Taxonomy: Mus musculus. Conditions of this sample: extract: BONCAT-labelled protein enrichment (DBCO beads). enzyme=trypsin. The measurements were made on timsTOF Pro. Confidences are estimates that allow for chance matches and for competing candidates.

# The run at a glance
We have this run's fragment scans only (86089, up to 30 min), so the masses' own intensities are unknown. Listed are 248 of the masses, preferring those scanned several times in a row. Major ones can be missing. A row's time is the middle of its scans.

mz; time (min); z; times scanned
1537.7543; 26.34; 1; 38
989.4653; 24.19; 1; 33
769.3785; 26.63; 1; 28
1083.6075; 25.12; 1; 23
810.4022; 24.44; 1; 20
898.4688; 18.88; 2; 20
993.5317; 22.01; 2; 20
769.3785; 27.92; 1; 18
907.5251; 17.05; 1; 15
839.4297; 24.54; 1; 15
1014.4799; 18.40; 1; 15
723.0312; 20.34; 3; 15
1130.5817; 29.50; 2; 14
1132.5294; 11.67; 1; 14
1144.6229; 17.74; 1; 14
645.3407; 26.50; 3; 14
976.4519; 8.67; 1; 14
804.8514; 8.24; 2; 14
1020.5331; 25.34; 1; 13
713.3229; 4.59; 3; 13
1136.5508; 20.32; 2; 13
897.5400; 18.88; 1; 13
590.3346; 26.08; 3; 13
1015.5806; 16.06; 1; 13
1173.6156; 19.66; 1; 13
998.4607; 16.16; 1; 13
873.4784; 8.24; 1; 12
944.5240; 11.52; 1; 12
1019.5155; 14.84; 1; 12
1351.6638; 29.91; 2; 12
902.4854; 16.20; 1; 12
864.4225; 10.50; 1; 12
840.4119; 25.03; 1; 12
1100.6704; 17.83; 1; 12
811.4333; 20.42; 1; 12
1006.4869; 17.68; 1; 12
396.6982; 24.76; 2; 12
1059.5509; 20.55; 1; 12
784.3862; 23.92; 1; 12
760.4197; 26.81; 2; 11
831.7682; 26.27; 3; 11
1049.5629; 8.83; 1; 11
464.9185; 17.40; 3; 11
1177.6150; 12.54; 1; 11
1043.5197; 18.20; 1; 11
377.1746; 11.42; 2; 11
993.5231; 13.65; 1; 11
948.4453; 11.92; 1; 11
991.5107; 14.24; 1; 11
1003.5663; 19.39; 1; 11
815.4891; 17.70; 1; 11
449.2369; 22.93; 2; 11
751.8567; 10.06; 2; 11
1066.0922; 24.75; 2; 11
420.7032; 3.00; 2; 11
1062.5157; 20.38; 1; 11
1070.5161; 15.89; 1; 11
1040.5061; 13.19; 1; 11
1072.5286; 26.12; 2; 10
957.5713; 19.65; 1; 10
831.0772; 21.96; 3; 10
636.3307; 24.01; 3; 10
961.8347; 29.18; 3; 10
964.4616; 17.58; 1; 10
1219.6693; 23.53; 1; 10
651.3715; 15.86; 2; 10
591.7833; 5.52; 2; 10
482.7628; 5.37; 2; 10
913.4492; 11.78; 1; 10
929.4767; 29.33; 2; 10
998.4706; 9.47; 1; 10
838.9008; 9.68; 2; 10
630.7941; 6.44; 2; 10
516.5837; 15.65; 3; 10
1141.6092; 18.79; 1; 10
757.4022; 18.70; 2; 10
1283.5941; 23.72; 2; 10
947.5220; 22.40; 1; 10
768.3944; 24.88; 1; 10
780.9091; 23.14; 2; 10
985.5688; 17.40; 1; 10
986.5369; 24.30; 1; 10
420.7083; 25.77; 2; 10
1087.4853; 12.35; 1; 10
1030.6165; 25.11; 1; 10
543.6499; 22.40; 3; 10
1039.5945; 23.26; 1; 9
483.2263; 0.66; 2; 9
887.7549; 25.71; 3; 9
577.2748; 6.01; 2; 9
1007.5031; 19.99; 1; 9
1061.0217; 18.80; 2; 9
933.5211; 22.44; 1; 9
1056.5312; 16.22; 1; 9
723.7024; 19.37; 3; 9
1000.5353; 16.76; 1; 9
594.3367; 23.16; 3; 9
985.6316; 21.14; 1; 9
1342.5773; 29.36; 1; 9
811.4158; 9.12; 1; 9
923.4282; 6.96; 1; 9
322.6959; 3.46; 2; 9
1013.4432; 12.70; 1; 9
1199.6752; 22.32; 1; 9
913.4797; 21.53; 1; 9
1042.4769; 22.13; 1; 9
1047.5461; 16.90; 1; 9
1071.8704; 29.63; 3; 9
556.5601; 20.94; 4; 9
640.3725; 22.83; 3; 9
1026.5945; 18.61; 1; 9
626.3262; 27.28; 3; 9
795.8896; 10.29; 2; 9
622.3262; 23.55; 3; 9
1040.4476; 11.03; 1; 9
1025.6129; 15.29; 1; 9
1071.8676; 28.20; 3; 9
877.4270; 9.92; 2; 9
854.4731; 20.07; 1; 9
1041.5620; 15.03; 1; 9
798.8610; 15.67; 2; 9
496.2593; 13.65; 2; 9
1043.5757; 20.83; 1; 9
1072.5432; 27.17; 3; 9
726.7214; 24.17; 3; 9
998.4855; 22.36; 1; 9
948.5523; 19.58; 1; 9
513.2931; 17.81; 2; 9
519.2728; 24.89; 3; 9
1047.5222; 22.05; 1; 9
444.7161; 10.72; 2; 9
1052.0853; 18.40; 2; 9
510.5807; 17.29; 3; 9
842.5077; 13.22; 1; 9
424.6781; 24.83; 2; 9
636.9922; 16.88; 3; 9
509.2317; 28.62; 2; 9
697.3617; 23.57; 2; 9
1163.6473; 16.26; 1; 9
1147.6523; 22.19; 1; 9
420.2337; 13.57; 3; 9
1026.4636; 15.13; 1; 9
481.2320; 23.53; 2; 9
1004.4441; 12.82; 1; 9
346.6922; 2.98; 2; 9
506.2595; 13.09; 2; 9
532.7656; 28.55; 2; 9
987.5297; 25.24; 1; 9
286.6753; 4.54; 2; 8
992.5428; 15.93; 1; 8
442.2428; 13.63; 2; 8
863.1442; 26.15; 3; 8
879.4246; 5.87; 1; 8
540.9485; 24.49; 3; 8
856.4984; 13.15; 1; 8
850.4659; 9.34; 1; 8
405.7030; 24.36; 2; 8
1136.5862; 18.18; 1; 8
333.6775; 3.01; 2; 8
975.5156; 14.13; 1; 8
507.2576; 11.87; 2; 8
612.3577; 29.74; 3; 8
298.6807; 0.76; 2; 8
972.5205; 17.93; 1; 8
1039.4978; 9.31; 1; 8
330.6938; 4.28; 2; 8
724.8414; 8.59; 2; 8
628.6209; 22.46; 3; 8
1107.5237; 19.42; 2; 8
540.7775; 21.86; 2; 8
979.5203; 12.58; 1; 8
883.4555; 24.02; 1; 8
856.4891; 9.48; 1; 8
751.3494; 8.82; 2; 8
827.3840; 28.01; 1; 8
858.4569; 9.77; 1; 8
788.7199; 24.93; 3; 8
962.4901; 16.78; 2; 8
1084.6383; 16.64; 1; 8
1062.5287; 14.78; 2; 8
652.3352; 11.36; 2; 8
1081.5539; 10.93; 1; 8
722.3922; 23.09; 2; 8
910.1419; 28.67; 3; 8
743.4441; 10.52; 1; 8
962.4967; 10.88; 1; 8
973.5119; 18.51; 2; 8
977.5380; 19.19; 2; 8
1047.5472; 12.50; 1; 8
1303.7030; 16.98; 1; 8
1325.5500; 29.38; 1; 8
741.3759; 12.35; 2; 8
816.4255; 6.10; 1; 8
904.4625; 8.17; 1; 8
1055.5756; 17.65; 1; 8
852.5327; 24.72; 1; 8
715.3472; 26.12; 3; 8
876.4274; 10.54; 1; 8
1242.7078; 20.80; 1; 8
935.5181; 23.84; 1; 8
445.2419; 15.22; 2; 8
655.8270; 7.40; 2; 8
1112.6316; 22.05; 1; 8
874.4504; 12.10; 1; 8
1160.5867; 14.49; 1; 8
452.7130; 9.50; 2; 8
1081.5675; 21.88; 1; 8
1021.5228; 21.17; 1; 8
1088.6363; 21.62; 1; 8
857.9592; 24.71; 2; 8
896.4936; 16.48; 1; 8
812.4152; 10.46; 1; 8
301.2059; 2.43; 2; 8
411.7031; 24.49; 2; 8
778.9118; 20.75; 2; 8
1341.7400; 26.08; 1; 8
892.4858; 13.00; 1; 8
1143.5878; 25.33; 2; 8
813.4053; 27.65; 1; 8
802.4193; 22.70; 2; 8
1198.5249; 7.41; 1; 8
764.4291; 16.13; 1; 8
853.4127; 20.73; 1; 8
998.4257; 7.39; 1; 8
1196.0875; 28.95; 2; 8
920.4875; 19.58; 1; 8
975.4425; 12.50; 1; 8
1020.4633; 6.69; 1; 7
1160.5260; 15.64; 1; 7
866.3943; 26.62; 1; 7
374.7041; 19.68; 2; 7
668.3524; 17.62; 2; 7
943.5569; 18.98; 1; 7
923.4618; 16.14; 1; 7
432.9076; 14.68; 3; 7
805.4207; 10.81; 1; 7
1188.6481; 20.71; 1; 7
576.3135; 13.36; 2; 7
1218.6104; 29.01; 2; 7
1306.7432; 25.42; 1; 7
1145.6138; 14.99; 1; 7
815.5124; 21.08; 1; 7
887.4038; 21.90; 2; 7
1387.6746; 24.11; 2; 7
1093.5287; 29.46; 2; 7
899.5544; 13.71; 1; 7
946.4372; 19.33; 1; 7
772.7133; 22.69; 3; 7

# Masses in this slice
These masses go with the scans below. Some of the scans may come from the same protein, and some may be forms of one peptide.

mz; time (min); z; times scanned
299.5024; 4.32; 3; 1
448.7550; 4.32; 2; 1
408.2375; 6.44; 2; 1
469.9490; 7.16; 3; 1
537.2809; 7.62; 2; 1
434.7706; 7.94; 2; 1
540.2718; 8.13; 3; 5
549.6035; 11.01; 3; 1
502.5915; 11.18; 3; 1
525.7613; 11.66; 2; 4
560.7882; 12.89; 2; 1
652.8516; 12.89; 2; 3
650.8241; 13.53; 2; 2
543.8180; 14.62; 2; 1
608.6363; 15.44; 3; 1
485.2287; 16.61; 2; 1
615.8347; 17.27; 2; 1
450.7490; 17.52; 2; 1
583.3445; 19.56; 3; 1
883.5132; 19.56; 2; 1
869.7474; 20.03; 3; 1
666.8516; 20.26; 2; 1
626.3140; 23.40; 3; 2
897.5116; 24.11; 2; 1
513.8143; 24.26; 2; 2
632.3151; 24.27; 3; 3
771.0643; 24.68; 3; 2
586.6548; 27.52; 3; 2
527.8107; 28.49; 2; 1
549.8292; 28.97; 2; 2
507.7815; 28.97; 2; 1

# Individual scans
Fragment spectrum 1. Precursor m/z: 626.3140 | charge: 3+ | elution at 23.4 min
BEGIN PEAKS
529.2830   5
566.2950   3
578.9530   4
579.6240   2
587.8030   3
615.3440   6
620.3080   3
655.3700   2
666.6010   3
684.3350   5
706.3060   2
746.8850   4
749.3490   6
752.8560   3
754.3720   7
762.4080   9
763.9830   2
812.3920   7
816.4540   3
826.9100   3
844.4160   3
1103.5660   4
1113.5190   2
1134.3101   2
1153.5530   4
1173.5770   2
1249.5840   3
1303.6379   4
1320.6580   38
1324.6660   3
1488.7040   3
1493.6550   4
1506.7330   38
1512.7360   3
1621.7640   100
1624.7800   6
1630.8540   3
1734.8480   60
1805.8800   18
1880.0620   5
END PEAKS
Rank 1: AAIDWFD[Dehydrated]GKEFSGNPIK
Assignment confidence: 60%
Runners-up: AAIDWFDGKE[Dehydrated]FSGNPIK [20%]
Source protein: RNA-binding protein FUS (Fus, P56959)
Peak identities for the leading candidate:
y15^3: 578.9530
y6: 615.3440
precursor-H2O^3: 620.3080
y7: 762.4080
y11: 1173.5770
y12-NH3: 1303.6379
y12: 1320.6580
y13-H2O: 1488.7040
y13: 1506.7330
y14: 1621.7640
y15: 1734.8480
y16: 1805.8800

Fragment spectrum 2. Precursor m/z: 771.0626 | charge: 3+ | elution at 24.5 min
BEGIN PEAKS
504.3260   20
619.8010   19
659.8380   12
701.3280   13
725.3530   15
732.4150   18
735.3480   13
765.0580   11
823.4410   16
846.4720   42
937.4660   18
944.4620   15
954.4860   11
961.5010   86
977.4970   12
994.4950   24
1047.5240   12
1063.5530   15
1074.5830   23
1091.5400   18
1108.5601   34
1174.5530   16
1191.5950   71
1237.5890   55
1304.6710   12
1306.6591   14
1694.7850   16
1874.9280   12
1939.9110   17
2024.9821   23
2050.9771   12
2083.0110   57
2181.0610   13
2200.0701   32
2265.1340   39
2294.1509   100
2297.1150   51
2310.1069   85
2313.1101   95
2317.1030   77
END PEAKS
Rank 1: IITHPNFNGNT[Formyl]LDNDIMLIK
Assignment confidence: 40%
Source protein: Trypsin (P00761, Sus scrofa), a common contaminant, if the peptide is right
Peak identities:
y4: 504.3260
precursor-H2O^3: 765.0580
b7: 823.4410
y7: 846.4720
y8-NH3: 944.4620
y8: 961.5010
b9-NH3: 977.4970
b9: 994.4950
y9: 1074.5830
b10-NH3: 1091.5400
b10: 1108.5601
b11: 1237.5890
b15: 1694.7850
y19-NH3: 2181.0610

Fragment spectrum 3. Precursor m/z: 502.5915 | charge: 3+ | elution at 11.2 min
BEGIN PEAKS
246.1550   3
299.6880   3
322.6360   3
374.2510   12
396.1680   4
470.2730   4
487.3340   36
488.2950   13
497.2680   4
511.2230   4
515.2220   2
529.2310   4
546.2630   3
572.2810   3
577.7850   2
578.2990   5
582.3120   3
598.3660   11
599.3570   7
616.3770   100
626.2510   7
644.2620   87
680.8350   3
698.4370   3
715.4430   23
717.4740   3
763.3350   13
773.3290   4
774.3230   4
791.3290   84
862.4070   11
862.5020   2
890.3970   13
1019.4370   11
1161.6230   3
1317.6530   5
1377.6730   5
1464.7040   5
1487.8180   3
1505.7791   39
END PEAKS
Rank 1: ERNEDFVEIARK
Assignment confidence: 99%
Source protein: Synaptojanin-1 (Synj1, Q8CHC4)
Peak identities:
y5-H2O^2: 299.6880
b5^2: 322.6360
y3: 374.2510
b6^2: 396.1680
int(EIAR): 470.2730
y4: 487.3340
b4-H2O: 511.2230
int(RNED): 515.2220
b4: 529.2310
y5-H2O: 598.3660
y5: 616.3770
b5-H2O: 626.2510
b5: 644.2620
y6: 715.4430
a6: 763.3350
b6: 791.3290
a7: 862.4070
y7: 862.5020
b7: 890.3970
b8: 1019.4370

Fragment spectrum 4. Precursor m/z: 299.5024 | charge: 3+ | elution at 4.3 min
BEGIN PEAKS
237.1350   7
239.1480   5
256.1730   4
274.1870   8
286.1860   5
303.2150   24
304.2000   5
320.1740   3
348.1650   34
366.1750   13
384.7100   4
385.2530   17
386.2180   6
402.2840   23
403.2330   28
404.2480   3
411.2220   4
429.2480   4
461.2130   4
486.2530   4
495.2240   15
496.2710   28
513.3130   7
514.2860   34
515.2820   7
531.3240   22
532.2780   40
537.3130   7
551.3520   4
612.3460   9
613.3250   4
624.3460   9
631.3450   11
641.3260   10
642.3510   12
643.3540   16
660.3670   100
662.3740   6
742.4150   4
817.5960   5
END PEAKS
Rank 1: HVEEVRK
Assignment confidence: 99%
Source protein: Stathmin (Stmn1, P54227)
Peak identities:
b2: 237.1350
y2-NH3: 286.1860
y2: 303.2150
b3-H2O: 348.1650
b3: 366.1750
y3-NH3: 385.2530
y3: 402.2840
b4: 495.2240
y4-H2O: 513.3130
y4: 531.3240
y5-H2O: 642.3510
y5: 660.3670
y6-NH3: 742.4150

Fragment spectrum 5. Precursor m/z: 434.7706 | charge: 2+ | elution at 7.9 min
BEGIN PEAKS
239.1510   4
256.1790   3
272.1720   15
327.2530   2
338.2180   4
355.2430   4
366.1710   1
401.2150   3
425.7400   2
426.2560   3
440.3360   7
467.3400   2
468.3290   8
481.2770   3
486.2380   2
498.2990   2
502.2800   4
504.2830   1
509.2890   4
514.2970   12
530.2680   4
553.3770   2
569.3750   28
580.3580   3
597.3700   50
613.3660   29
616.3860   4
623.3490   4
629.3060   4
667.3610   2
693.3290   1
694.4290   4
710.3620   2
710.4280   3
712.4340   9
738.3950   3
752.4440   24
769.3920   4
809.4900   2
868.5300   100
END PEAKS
Rank 1: VRVIEPR
Assignment confidence: 99%
Source protein: Coronin-1A (Coro1a, O89053)
Peak identities:
b2-NH3: 239.1510
b2: 256.1790
y2: 272.1720
a3: 327.2530
b3-NH3: 338.2180
b3: 355.2430
y3: 401.2150
precursor-NH3^2: 426.2560
a4: 440.3360
b4: 468.3290
y4: 514.2970
a5: 569.3750
b5: 597.3700
y5: 613.3660
b6: 694.4290
y6-NH3: 752.4440
precursor: 868.5300

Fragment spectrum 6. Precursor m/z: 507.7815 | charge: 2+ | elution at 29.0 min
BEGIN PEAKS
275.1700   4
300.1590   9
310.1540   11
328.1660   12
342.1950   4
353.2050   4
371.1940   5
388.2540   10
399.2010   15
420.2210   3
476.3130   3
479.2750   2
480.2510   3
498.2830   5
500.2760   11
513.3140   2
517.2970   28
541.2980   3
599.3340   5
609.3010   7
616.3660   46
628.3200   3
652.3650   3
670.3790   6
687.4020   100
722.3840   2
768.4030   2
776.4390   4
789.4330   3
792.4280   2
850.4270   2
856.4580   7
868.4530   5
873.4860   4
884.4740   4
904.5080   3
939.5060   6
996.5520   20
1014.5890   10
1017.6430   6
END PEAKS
Rank 1: [Formyl]-LWAVELQK
Assignment confidence: 80%
Source protein: Synaptojanin-1 (Synj1, Q8CHC4), if the peptide is right
Peak identities:
y2: 275.1700
b2-H2O: 310.1540
b2: 328.1660
int(ELQ): 371.1940
y3: 388.2540
b3: 399.2010
y4-NH3: 500.2760
y4: 517.2970
y5-NH3: 599.3340
b5-H2O: 609.3010
y5: 616.3660
y6-NH3: 670.3790
y6: 687.4020
b6-H2O: 722.3840
y7-NH3: 856.4580
b7: 868.4530
y7: 873.4860

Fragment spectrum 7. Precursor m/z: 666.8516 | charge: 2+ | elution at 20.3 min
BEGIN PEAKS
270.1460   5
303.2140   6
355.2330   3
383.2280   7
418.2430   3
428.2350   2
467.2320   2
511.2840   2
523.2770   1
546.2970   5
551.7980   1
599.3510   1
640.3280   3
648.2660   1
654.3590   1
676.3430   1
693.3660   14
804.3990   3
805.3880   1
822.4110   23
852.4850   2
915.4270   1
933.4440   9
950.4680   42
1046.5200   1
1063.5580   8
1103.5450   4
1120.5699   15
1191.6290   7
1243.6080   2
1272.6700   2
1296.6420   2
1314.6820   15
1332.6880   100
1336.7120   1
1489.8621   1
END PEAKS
Rank 1: [Formyl]-LAGIQEFQDKR
Assignment confidence: 90%
Source protein: Synaptojanin-1 (Synj1, Q8CHC4)
Peak identities:
b3: 270.1460
y2: 303.2140
a4: 355.2330
b4: 383.2280
y3: 418.2430
y7-NH3^2: 467.2320
b5: 511.2840
y8-H2O^2: 523.2770
y4: 546.2970
b6: 640.3280
y5-NH3: 676.3430
y5: 693.3660
y6-H2O: 804.3990
y6-NH3: 805.3880
y6: 822.4110
y7-NH3: 933.4440
y7: 950.4680
y8-NH3: 1046.5200
y8: 1063.5580
y9-NH3: 1103.5450
y9: 1120.5699
y10: 1191.6290
precursor: 1332.6880

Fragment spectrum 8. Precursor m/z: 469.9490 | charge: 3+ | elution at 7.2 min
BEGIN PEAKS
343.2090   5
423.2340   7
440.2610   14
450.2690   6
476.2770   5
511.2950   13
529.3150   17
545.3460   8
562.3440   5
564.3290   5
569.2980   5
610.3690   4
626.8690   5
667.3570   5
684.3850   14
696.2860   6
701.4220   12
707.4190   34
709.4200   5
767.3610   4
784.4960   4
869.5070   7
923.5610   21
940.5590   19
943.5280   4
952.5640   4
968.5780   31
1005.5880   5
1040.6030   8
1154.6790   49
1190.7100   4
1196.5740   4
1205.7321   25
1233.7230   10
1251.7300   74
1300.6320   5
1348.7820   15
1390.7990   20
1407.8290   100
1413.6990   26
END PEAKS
Rank 1: RPPPPRPVAPPAR
Assignment confidence: 99%
Source protein: Synaptojanin-1 (Synj1, Q8CHC4)
Peak identities:
y3: 343.2090
y4-NH3: 423.2340
y4: 440.2610
b9-NH3^2: 476.2770
y5: 511.2950
y10^2: 529.3150
y6: 610.3690
b6: 701.4220
y7: 707.4190
b9: 968.5780
y10-NH3: 1040.6030
y11: 1154.6790
a12: 1205.7321
b12: 1233.7230
y12: 1251.7300
precursor: 1407.8290

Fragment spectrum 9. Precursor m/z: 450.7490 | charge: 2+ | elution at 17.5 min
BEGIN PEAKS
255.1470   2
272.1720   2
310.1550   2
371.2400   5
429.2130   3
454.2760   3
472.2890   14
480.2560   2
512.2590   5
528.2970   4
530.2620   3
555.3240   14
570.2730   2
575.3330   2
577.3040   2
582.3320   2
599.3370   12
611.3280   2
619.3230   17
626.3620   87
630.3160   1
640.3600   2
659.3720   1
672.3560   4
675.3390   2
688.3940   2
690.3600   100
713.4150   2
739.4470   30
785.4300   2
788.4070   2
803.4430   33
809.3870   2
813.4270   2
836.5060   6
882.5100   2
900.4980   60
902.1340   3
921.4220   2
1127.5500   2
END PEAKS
Rank 1: PIAM[Oxidation]TVPR
Assignment confidence: 99%
Source protein: Coronin-1A (Coro1a, O89053)
Peak identities:
y2-NH3: 255.1470
y2: 272.1720
y3: 371.2400
b4: 429.2130
y4-H2O: 454.2760
y4: 472.2890
b5-H2O: 512.2590
b5: 530.2620
y5-CH4SO: 555.3240
b6-H2O: 611.3280
y5: 619.3230
y6-CH4SO: 626.3620
y6-H2O: 672.3560
y6: 690.3600
y7-CH4SO: 739.4470
y7-H2O: 785.4300
y7: 803.4430
precursor: 900.4980

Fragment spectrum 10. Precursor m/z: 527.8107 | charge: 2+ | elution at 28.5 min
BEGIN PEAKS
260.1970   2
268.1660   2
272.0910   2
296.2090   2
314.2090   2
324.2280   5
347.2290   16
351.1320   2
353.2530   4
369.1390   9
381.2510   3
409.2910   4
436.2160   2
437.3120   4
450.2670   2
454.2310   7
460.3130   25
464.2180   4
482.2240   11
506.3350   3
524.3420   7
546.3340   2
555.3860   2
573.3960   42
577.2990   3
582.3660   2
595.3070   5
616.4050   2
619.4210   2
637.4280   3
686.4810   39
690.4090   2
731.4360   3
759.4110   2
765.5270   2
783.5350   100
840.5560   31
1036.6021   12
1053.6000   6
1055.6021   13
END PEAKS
Rank 1: [Formyl]-DAGPLLISLK
Assignment confidence: 90%
Source protein: Coronin-1A (Coro1a, O89053)
Peak identities:
y2: 260.1970
int(GPL): 268.1660
b3: 272.0910
int(LIS): 314.2090
int(PLL): 324.2280
y3: 347.2290
b4-H2O: 351.1320
b4: 369.1390
int(GPLL): 381.2510
int(PLLI): 437.3120
a5: 454.2310
y4: 460.3130
b5-H2O: 464.2180
b5: 482.2240
int(PLLIS): 524.3420
y5-H2O: 555.3860
y5: 573.3960
b6-H2O: 577.2990
b6: 595.3070
int(PLLISL): 637.4280
y6: 686.4810
y7-H2O: 765.5270
y7: 783.5350
y8: 840.5560

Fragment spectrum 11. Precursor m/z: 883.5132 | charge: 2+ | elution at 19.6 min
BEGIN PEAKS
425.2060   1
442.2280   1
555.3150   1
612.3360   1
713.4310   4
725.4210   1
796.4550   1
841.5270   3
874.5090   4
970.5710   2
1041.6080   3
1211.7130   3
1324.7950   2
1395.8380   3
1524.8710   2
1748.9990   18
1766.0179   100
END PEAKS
Rank 1: QLEALGLAEKPQLVTR
Assignment confidence: 99%
Source protein: Synaptojanin-1 (Synj1, Q8CHC4)
Peak identities:
b4-NH3: 425.2060
b4: 442.2280
b5: 555.3150
b6: 612.3360
y6: 713.4310
b7: 725.4210
b8: 796.4550
y7: 841.5270
precursor-H2O^2: 874.5090
y8: 970.5710
y9: 1041.6080
y11: 1211.7130
y12: 1324.7950
y13: 1395.8380
y14: 1524.8710
precursor: 1766.0179

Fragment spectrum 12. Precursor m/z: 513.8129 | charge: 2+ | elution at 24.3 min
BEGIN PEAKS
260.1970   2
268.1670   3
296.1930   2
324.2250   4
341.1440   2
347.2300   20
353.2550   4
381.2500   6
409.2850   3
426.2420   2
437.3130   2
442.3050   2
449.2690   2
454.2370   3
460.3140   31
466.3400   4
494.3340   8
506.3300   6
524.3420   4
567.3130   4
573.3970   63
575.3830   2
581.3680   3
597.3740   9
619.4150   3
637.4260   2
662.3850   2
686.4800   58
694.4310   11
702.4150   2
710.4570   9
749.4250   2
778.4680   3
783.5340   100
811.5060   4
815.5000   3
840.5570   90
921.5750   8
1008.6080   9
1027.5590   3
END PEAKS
Compared with scan 10, this peptide measures about 28.00 Da lighter. Shared peaks include scan 10's y2, y3, y4, y5, y6, y7 and y8. Moved by the same mass: scan 10's b4 to 341.1440, b6 to 567.3130.
Rank 1: DAGPLLISLK
Assignment confidence: 99%
Source protein: Coronin-1A (Coro1a, O89053)
Peak identities:
y2: 260.1970
int(GPL): 268.1670
b4: 341.1440
y3: 347.2300
int(GPLL): 381.2500
int(PLLI): 437.3130
y4-H2O: 442.3050
y4: 460.3140
int(PLLIS): 524.3420
b6: 567.3130
y5: 573.3970
int(PLLISL): 637.4260
b7-H2O: 662.3850
y6: 686.4800
b8-H2O: 749.4250
y7: 783.5340
y8: 840.5570

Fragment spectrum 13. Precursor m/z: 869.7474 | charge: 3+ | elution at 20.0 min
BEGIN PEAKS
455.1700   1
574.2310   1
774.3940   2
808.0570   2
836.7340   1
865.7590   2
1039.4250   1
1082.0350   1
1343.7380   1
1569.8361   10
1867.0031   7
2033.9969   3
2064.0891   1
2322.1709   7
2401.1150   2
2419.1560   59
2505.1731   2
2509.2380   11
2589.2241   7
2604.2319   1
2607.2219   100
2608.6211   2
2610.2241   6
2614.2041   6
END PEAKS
Rank 1: TSPC[Carbamidomethyl]QS[Phospho]PTVPEYSAPSLPIRPSR
Assignment confidence: 70%
Runners-up: TS[Phospho]PC[Carbamidomethyl]QSPTVPEYSAPSLPIRPSR [5%]
Source protein: Synaptojanin-1 (Synj1, Q8CHC4), if the peptide is right
Peak identities for the leading candidate:
b5: 574.2310
y12: 1343.7380
y14: 1569.8361
y17: 1867.0031
y18: 2033.9969
y19-H3PO4: 2064.0891
y21-H2O: 2401.1150
y21: 2419.1560
precursor: 2607.2219

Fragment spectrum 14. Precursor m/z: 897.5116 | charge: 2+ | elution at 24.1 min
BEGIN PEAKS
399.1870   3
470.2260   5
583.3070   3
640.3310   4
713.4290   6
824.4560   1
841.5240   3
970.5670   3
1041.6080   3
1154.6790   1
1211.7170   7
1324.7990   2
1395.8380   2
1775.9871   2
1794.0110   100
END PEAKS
Compared with scan 11, this peptide measures about 28.00 Da heavier. Shared peaks include that scan's y6, y7, y8, y9, y11, y12 and y13. Shifted by that mass: scan 11's b4 to 470.2260, b5 to 583.3070, b6 to 640.3310, b8 to 824.4560.
Rank 1: [Formyl]-QLEALGLAEKPQLVTR
Assignment confidence: 90%
Source protein: Synaptojanin-1 (Synj1, Q8CHC4)
Peak identities:
b3: 399.1870
b4: 470.2260
b5: 583.3070
b6: 640.3310
y6: 713.4290
b8: 824.4560
y7: 841.5240
y8: 970.5670
y9: 1041.6080
y10: 1154.6790
y11: 1211.7170
y12: 1324.7990
y13: 1395.8380
precursor: 1794.0110

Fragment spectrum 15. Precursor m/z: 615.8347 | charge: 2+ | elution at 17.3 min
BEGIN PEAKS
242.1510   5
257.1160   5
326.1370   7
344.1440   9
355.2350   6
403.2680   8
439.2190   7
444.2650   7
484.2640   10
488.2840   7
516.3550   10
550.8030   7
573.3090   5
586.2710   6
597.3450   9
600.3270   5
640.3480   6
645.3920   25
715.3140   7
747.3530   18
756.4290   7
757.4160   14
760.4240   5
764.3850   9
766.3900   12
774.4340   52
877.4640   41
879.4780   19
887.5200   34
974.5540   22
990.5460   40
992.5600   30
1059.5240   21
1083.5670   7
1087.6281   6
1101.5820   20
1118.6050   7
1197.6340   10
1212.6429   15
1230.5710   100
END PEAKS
Rank 1: [Formyl]-DLSLEEIQKK
Assignment confidence: 85%
Source protein: Stathmin (Stmn1, P54227) (or a close relative)
Peak identities:
b2: 257.1160
b3-H2O: 326.1370
b3: 344.1440
y3: 403.2680
b4-H2O: 439.2190
y7^2: 444.2650
y4: 516.3550
b5: 586.2710
y5: 645.3920
b6: 715.3140
y6-H2O: 756.4290
y6-NH3: 757.4160
y6: 774.4340
y7: 887.5200
y8: 974.5540
y9: 1087.6281

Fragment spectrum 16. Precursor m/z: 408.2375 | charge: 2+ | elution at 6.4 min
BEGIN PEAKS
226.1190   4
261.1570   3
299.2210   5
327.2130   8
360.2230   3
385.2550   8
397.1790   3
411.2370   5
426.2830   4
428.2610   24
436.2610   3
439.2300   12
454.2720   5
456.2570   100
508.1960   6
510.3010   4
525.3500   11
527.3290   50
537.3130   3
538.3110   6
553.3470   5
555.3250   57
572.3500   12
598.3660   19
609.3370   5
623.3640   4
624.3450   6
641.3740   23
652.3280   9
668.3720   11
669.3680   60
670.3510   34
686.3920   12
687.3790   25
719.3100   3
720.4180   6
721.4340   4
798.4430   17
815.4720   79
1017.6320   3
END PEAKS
Rank 1: RGLEVNK
Assignment confidence: 60%
Source protein: Coronin-1A (Coro1a, O89053), if the peptide is right
Peak identities:
y2: 261.1570
a3: 299.2210
b3: 327.2130
y3: 360.2230
a4: 428.2610
b4-NH3: 439.2300
b4: 456.2570
a5: 527.3290
b5-H2O: 537.3130
b5: 555.3250
a6: 641.3740
b6: 669.3680
precursor: 815.4720

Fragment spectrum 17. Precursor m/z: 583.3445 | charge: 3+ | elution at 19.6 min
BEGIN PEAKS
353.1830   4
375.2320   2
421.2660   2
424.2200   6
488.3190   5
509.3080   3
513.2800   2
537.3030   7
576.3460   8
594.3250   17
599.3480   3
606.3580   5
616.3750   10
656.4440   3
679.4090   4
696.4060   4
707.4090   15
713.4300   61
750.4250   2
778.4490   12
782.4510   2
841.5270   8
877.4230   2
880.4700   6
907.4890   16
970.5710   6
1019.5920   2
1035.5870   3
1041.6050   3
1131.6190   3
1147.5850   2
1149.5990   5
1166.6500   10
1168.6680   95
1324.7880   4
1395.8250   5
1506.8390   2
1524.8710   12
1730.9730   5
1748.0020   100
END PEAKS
Against scan 11, the neutral mass is about 18.00 Da lighter. The peaks in common include that scan's y6, y7, y8, y9, y12 and y13. Moved by the same mass: that scan's b4 to 424.2200, b5 to 537.3030, b6 to 594.3250, b7 to 707.4090, b8 to 778.4490.
Rank 1: QLE[Dehydrated]ALGLAEKPQLVTR
Assignment confidence: 80%
Source protein: Synaptojanin-1 (Synj1, Q8CHC4), if the peptide is right
Peak identities:
b3: 353.1830
y3: 375.2320
y7^2: 421.2660
b4: 424.2200
y4: 488.3190
a5: 509.3080
b5: 537.3030
b6: 594.3250
y5-NH3: 599.3480
y11^2: 606.3580
y5: 616.3750
a7: 679.4090
y6-NH3: 696.4060
b7: 707.4090
y6: 713.4300
b8: 778.4490
y7: 841.5270
b9: 907.4890
y8: 970.5710
b10: 1035.5870
y9: 1041.6050
y12: 1324.7880
y13: 1395.8250
precursor: 1748.0020

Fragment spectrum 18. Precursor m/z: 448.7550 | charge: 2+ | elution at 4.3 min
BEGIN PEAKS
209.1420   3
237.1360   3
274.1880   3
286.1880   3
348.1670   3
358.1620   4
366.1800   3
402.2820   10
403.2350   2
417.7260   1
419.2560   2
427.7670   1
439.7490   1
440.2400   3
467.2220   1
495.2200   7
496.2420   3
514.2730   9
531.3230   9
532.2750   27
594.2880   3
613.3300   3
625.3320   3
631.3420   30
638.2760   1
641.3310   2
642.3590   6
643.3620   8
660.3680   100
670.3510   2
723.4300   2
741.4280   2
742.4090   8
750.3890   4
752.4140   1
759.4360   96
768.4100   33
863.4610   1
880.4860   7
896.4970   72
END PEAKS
The same neutral mass as scan 4, at another charge and at about the same time. Recurring here: that scan's b2, b3, b4, y3, y4 and y5.
Rank 1: HVEEVRK
Assignment confidence: 99%
Source protein: Stathmin (Stmn1, P54227)
Peak identities:
a2: 209.1420
b2: 237.1360
y2-NH3: 286.1880
b3-H2O: 348.1670
int(VEE): 358.1620
b3: 366.1800
y3: 402.2820
precursor-H2O^2: 439.7490
precursor-NH3^2: 440.2400
a4: 467.2220
b4: 495.2200
y4: 531.3230
b5: 594.2880
y5-H2O: 642.3590
y5: 660.3680
y6-H2O: 741.4280
y6-NH3: 742.4090
b6: 750.3890
y6: 759.4360
precursor: 896.4970

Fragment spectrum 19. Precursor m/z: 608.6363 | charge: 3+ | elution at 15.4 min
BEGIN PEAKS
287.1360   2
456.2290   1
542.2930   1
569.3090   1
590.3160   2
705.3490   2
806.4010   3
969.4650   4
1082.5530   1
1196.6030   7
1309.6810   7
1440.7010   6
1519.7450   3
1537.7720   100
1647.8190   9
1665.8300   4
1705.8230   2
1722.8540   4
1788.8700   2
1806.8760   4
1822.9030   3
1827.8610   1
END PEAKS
Rank 1: TGQPMINLYTDRETGK
Assignment confidence: 99%
Source protein: RNA-binding protein FUS (Fus, P56959)
Peak identities:
b3: 287.1360
int(PMIN): 456.2290
int(PMINL): 569.3090
y6: 705.3490
y7: 806.4010
y8: 969.4650
y9: 1082.5530
y10: 1196.6030
y11: 1309.6810
y12: 1440.7010
b13: 1519.7450
y13: 1537.7720
y14-H2O: 1647.8190
y14: 1665.8300
y15-NH3: 1705.8230
y15: 1722.8540

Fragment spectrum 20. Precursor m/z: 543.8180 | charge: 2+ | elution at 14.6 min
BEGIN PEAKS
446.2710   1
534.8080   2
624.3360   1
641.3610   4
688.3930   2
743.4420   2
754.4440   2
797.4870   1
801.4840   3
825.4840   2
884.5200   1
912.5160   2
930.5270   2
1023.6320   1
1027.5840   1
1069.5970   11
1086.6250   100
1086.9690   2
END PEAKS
Rank 1: RELLELASR
Assignment confidence: 90%
Source protein: Vigilin (Hdlbp, Q8VDJ3)
Peak identities:
y4: 446.2710
precursor-H2O^2: 534.8080
b5-NH3: 624.3360
b5: 641.3610
y6: 688.3930
b6: 754.4440
a7: 797.4870
y7: 801.4840
b7: 825.4840
a8: 884.5200
b8: 912.5160
y8: 930.5270
precursor: 1086.6250

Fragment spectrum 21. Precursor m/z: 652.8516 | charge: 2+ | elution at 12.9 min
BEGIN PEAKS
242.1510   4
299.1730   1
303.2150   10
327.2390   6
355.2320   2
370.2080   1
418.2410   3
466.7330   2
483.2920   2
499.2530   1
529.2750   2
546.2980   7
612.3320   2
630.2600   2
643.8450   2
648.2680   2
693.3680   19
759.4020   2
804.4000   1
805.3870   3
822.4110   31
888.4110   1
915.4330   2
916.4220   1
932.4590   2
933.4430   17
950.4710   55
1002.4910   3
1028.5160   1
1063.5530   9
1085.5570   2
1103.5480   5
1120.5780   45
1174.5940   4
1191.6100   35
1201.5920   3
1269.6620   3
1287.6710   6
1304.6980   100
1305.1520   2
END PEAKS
Relative to scan 7, this peptide measures about 28.00 Da lighter. Shared peaks include scan 7's y3, y4, y5, y6, y7, y8, y9 and y10. Shifted by that mass: that scan's b3 to 242.1510, b4 to 355.2320, b5 to 483.2920, b6 to 612.3320.
Rank 1: LAGIQEFQDKR
Assignment confidence: 99%
Source protein: Synaptojanin-1 (Synj1, Q8CHC4)
Peak identities:
b3: 242.1510
int(GIQ): 299.1730
y2: 303.2150
a4: 327.2390
b4: 355.2320
int(AGIQ): 370.2080
y3: 418.2410
y7-H2O^2: 466.7330
b5: 483.2920
y4-NH3: 529.2750
y4: 546.2980
b6: 612.3320
precursor-H2O^2: 643.8450
y5: 693.3680
b7: 759.4020
y6-H2O: 804.4000
y6-NH3: 805.3870
y6: 822.4110
y7-H2O: 932.4590
y7-NH3: 933.4430
y7: 950.4710
b9: 1002.4910
y8: 1063.5530
y9-NH3: 1103.5480
y9: 1120.5780
y10-NH3: 1174.5940
y10: 1191.6100
precursor: 1304.6980

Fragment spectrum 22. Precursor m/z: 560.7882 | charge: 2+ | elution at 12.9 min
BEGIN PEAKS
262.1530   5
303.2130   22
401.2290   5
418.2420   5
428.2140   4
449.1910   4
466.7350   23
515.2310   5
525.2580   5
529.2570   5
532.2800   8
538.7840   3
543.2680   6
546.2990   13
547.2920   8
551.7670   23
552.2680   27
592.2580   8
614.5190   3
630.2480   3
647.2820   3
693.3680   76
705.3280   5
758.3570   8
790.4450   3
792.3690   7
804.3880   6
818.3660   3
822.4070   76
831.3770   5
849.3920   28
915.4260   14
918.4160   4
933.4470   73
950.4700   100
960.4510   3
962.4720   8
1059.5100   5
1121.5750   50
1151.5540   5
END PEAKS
Relative to scan 21, the neutral mass is about 184.13 Da lighter. Shared peaks include that scan's y2, y3, y4, y5, y6 and y7. Moved by the same mass: scan 21's b6 to 428.2140 (b4 here), b9 to 818.3660 (b7 here).
Rank 1: GIQEFQDKR
Assignment confidence: 99%
Source protein: Synaptojanin-1 (Synj1, Q8CHC4)
Peak identities:
y2: 303.2130
y3: 418.2420
b4: 428.2140
y7-H2O^2: 466.7350
y8^2: 532.2800
y4: 546.2990
y5: 693.3680
b7: 818.3660
y6: 822.4070
y7-NH3: 933.4470
y7: 950.4700

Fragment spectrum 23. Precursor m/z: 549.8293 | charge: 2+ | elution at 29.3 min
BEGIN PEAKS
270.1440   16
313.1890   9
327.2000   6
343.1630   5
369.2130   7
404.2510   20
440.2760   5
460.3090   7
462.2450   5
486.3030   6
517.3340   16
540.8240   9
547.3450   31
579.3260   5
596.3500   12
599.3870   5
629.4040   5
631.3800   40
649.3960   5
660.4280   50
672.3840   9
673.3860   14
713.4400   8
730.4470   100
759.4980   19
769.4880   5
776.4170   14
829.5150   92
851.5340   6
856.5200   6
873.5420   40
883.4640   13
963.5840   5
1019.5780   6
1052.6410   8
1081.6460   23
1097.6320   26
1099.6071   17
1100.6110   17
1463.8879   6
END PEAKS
Rank 1: [Formyl]-QIVVNLLGSK
Assignment confidence: 85%
Source protein: Synaptojanin-1 (Synj1, Q8CHC4)
Peak identities:
b2: 270.1440
int(VVN): 313.1890
b3: 369.2130
y4: 404.2510
y5: 517.3340
precursor-H2O^2: 540.8240
y6: 631.3800
y7: 730.4470
y8: 829.5150

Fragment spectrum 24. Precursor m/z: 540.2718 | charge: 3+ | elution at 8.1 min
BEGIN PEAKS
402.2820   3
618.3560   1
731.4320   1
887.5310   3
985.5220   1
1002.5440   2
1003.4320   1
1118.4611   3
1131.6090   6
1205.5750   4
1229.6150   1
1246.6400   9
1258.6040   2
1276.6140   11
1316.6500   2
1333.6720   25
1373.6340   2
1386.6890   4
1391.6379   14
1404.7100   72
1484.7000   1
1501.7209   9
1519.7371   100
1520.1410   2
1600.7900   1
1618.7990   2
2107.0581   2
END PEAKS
Rank 1: VDASDEDRISEVRK
Assignment confidence: 99%
Source protein: Synaptojanin-1 (Synj1, Q8CHC4)
Peak identities:
y3: 402.2820
y5: 618.3560
y6: 731.4320
y7: 887.5310
y9: 1131.6090
y10-NH3: 1229.6150
y10: 1246.6400
y11-NH3: 1316.6500
y11: 1333.6720
y12-H2O: 1386.6890
y12: 1404.7100
y13-H2O: 1501.7209
y13: 1519.7371
precursor: 1618.7990

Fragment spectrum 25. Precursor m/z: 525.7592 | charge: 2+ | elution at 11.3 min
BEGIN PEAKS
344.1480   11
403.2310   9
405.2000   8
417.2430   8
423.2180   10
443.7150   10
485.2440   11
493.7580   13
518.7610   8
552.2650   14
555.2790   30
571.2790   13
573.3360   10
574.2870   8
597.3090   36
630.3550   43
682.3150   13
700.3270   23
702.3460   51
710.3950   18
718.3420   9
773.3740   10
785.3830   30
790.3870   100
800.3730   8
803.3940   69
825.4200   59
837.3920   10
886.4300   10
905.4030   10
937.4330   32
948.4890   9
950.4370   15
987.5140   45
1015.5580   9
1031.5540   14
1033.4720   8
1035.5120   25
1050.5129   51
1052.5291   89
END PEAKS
Rank 1: LM[Oxidation]C[Carbamidomethyl]GGVEIR
Assignment confidence: 99%
Source protein: Synaptojanin-1 (Synj1, Q8CHC4)
Peak identities:
y3: 417.2430
precursor-CH4SO^2: 493.7580
y5: 573.3360
y6: 630.3550
y7: 790.3870
y8: 937.4330
precursor: 1050.5129

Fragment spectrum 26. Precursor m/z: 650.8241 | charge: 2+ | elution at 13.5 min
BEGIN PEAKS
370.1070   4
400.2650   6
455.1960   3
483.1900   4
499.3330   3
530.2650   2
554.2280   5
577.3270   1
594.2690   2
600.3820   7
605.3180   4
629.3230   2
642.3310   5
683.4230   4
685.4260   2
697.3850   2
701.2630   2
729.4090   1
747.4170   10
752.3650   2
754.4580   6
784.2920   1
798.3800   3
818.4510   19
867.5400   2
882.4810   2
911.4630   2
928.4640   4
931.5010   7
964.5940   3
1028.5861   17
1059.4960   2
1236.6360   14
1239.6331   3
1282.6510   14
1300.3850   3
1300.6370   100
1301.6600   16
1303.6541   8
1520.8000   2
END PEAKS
Rank 1: C[Pyro-carbamidomethyl]EPIAM[Oxidation]TVPRK
Assignment confidence: 75%
Source protein: Coronin-1A (Coro1a, O89053), if the peptide is right
Peak identities:
b3: 370.1070
y3: 400.2650
a4: 455.1960
b4: 483.1900
y4: 499.3330
int(PIAM[Oxidation]T): 530.2650
b5: 554.2280
y5: 600.3820
y6-CH4SO: 683.4230
b6: 701.2630
y6-H2O: 729.4090
y6: 747.4170
y7-CH4SO: 754.4580
b7-H2O: 784.2920
y7: 818.4510
y8-CH4SO: 867.5400
y9-CH4SO: 964.5940
y9: 1028.5861
precursor: 1300.6370

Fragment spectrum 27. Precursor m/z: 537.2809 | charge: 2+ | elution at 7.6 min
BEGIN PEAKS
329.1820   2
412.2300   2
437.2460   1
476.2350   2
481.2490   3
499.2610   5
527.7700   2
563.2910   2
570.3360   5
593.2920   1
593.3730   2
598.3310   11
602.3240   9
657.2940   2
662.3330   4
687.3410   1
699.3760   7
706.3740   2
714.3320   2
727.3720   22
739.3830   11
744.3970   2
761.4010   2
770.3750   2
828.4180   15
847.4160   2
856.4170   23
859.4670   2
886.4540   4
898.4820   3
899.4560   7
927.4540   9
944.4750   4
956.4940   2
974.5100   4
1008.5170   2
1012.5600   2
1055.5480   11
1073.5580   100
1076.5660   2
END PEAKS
Rank 1: [Formyl]-RQVSVEEAK
Assignment confidence: 70%
Source protein: Ras-related protein Ral-A (Rala, P63321), if the peptide is right
Peak identities:
y3-H2O: 329.1820
b3: 412.2300
y4: 476.2350
b4-H2O: 481.2490
b4: 499.2610
a5: 570.3360
b5: 598.3310
y6: 662.3330
a6: 699.3760
b6: 727.3720
y7: 761.4010
a7: 828.4180
b7: 856.4170
a8: 899.4560
b8: 927.4540
precursor: 1073.5580

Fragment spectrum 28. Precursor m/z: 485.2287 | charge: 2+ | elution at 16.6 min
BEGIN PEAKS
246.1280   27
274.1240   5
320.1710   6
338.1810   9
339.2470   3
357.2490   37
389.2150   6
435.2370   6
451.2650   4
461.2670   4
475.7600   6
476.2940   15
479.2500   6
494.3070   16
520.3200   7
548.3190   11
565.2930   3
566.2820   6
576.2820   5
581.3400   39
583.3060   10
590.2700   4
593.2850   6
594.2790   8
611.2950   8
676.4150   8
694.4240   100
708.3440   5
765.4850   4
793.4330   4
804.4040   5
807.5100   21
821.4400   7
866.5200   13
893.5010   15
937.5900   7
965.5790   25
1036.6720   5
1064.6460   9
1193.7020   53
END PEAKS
Rank 1: unassigned

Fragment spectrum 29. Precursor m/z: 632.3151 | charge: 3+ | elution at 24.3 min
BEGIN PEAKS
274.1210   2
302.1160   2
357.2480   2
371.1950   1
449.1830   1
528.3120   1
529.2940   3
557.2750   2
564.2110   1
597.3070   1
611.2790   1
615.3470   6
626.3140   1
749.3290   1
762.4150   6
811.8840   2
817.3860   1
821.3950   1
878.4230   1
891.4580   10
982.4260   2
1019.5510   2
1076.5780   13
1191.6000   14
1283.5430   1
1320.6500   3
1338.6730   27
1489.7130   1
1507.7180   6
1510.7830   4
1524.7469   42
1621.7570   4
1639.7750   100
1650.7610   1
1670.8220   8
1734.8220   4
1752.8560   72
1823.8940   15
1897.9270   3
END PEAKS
Rank 1: AAIDWFDGKEFSGNPIK
Assignment confidence: 99%
Source protein: RNA-binding protein FUS (Fus, P56959)
Peak identities:
int(DW-CO): 274.1210
int(DW): 302.1160
y3: 357.2480
b4: 371.1950
int(DWF): 449.1830
y5: 528.3120
b5: 557.2750
int(DWFD): 564.2110
y6: 615.3470
precursor-H2O^3: 626.3140
y7: 762.4150
y14-NH3^2: 811.8840
y8: 891.4580
y9: 1019.5510
y10: 1076.5780
y11: 1191.6000
y12-H2O: 1320.6500
y12: 1338.6730
y13-NH3: 1507.7180
y13: 1524.7469
y14-H2O: 1621.7570
y14: 1639.7750
y15: 1752.8560
y16: 1823.8940

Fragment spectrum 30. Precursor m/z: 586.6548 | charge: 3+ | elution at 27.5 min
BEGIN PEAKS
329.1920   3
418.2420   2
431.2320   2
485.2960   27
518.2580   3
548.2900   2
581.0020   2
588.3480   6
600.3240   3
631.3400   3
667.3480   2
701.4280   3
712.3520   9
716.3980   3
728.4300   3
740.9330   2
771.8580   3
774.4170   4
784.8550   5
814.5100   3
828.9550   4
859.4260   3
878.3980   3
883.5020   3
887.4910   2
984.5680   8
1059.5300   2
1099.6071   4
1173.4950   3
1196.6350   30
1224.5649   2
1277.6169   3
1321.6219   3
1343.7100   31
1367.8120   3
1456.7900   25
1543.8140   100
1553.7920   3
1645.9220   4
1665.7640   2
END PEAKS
Rank 1: TLSLFPDTLLGDPGRR
Assignment confidence: 99%
Source protein: Potassium voltage-gated channel subfamily A member 6 (Kcna6, Q61923)
Peak identities:
y4: 485.2960
y5: 600.3240
b7: 774.4170
y15^2: 828.9550
y8: 883.5020
y9: 984.5680
y10: 1099.6071
y11: 1196.6350
y12: 1343.7100
y13: 1456.7900
y14: 1543.8140

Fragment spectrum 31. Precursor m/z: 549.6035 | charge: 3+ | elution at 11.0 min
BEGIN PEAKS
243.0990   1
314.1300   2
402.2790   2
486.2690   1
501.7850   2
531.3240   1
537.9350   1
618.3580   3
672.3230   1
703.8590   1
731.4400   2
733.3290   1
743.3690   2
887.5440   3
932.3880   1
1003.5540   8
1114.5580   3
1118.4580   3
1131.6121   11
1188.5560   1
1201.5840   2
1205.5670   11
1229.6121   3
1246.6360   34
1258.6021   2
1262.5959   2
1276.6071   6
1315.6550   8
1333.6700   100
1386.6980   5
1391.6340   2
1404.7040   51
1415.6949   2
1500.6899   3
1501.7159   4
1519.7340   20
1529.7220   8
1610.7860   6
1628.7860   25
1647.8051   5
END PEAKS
Relative to scan 24, this peptide measures about 28.00 Da heavier. The peaks in common include that scan's y5, y6, y7, y9, y10, y11, y12 and y13.
Rank 1: [Formyl]-VDASDEDRISEVRK
Assignment confidence: 85%
Source protein: Synaptojanin-1 (Synj1, Q8CHC4)
Peak identities:
b2: 243.0990
b3: 314.1300
y3: 402.2790
int(RISE): 486.2690
y8^2: 501.7850
y4: 531.3240
y5: 618.3580
y6: 731.4400
y7: 887.5440
y9: 1131.6121
y10-NH3: 1229.6121
y10: 1246.6360
y11-H2O: 1315.6550
y11: 1333.6700
y12-H2O: 1386.6980
y12: 1404.7040
b13: 1500.6899
y13-H2O: 1501.7159
y13: 1519.7340

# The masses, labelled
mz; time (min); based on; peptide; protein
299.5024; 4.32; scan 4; HVEEVRK; Stmn1
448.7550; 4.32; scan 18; HVEEVRK; Stmn1
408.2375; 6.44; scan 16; RGLEVNK (uncertain); Coro1a, if the peptide is right
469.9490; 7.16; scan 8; RPPPPRPVAPPAR; Synj1
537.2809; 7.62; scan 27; [Formyl]-RQVSVEEAK (uncertain); Rala, if the peptide is right
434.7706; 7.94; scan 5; VRVIEPR; Coro1a
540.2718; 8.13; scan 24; VDASDEDRISEVRK; Synj1
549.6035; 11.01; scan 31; [Formyl]-VDASDEDRISEVRK; Synj1
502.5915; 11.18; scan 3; ERNEDFVEIARK; Synj1
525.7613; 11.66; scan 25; LM[Oxidation]C[Carbamidomethyl]GGVEIR; Synj1
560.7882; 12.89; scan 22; GIQEFQDKR; Synj1
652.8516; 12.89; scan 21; LAGIQEFQDKR; Synj1
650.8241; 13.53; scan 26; C[Pyro-carbamidomethyl]EPIAM[Oxidation]TVPRK (uncertain); Coro1a, if the peptide is right
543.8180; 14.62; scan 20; RELLELASR; Hdlbp
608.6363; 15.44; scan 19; TGQPMINLYTDRETGK; Fus
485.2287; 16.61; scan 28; not assigned; -
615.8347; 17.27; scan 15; [Formyl]-DLSLEEIQKK; Stmn1 (or a close relative)
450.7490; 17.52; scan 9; PIAM[Oxidation]TVPR; Coro1a
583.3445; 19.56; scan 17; QLE[Dehydrated]ALGLAEKPQLVTR (uncertain); Synj1, if the peptide is right
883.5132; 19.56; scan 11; QLEALGLAEKPQLVTR; Synj1
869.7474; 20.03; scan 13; TSPC[Carbamidomethyl]QS[Phospho]PTVPEYSAPSLPIRPSR (uncertain); Synj1, if the peptide is right
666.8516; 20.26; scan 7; [Formyl]-LAGIQEFQDKR; Synj1
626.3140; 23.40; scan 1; AAIDWFD[Dehydrated]GKEFSGNPIK (site uncertain); Fus
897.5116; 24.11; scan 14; [Formyl]-QLEALGLAEKPQLVTR; Synj1
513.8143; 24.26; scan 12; DAGPLLISLK; Coro1a
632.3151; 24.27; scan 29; AAIDWFDGKEFSGNPIK; Fus
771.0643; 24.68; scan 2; IITHPNFNGNT[Formyl]LDNDIMLIK (only a guess); Trypsin (P00761) of Sus scrofa, a contaminant, if the peptide is right
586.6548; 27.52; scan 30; TLSLFPDTLLGDPGRR; Kcna6
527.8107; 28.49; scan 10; [Formyl]-DAGPLLISLK; Coro1a
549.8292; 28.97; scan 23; [Formyl]-QIVVNLLGSK; Synj1
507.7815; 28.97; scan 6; [Formyl]-LWAVELQK (uncertain); Synj1, if the peptide is right

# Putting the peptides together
- Scans 1, 19 and 29: 2 peptides of RNA-binding protein FUS (Fus, P56959). These scans cover residues 310-325 and 342-358 of its 518 residues.
- Scans 3, 7, 8, 11, 14, 21, 22, 23, 24, 25 and 31: 8 peptides of Synaptojanin-1 (Synj1, Q8CHC4). These scans cover residues 108-121, 182-190, 296-305, 405-420, 568-578, 699-710 and 1104-1116 of its 1574 residues. Scans 6, 13 and 17 may belong here too.
- Scans 4, 15 and 18: 2 peptides of Stathmin (Stmn1, P54227). These scans cover residues 44-53 and 129-135 of its 149 residues. 1 of the peptides could also come from a close relative.
- Scans 5, 9, 10 and 12: 3 peptides of Coronin-1A (Coro1a, O89053). These scans cover residues 200-206, 347-354 and 384-393 of its 461 residues. Scans 16 and 26 may belong here too.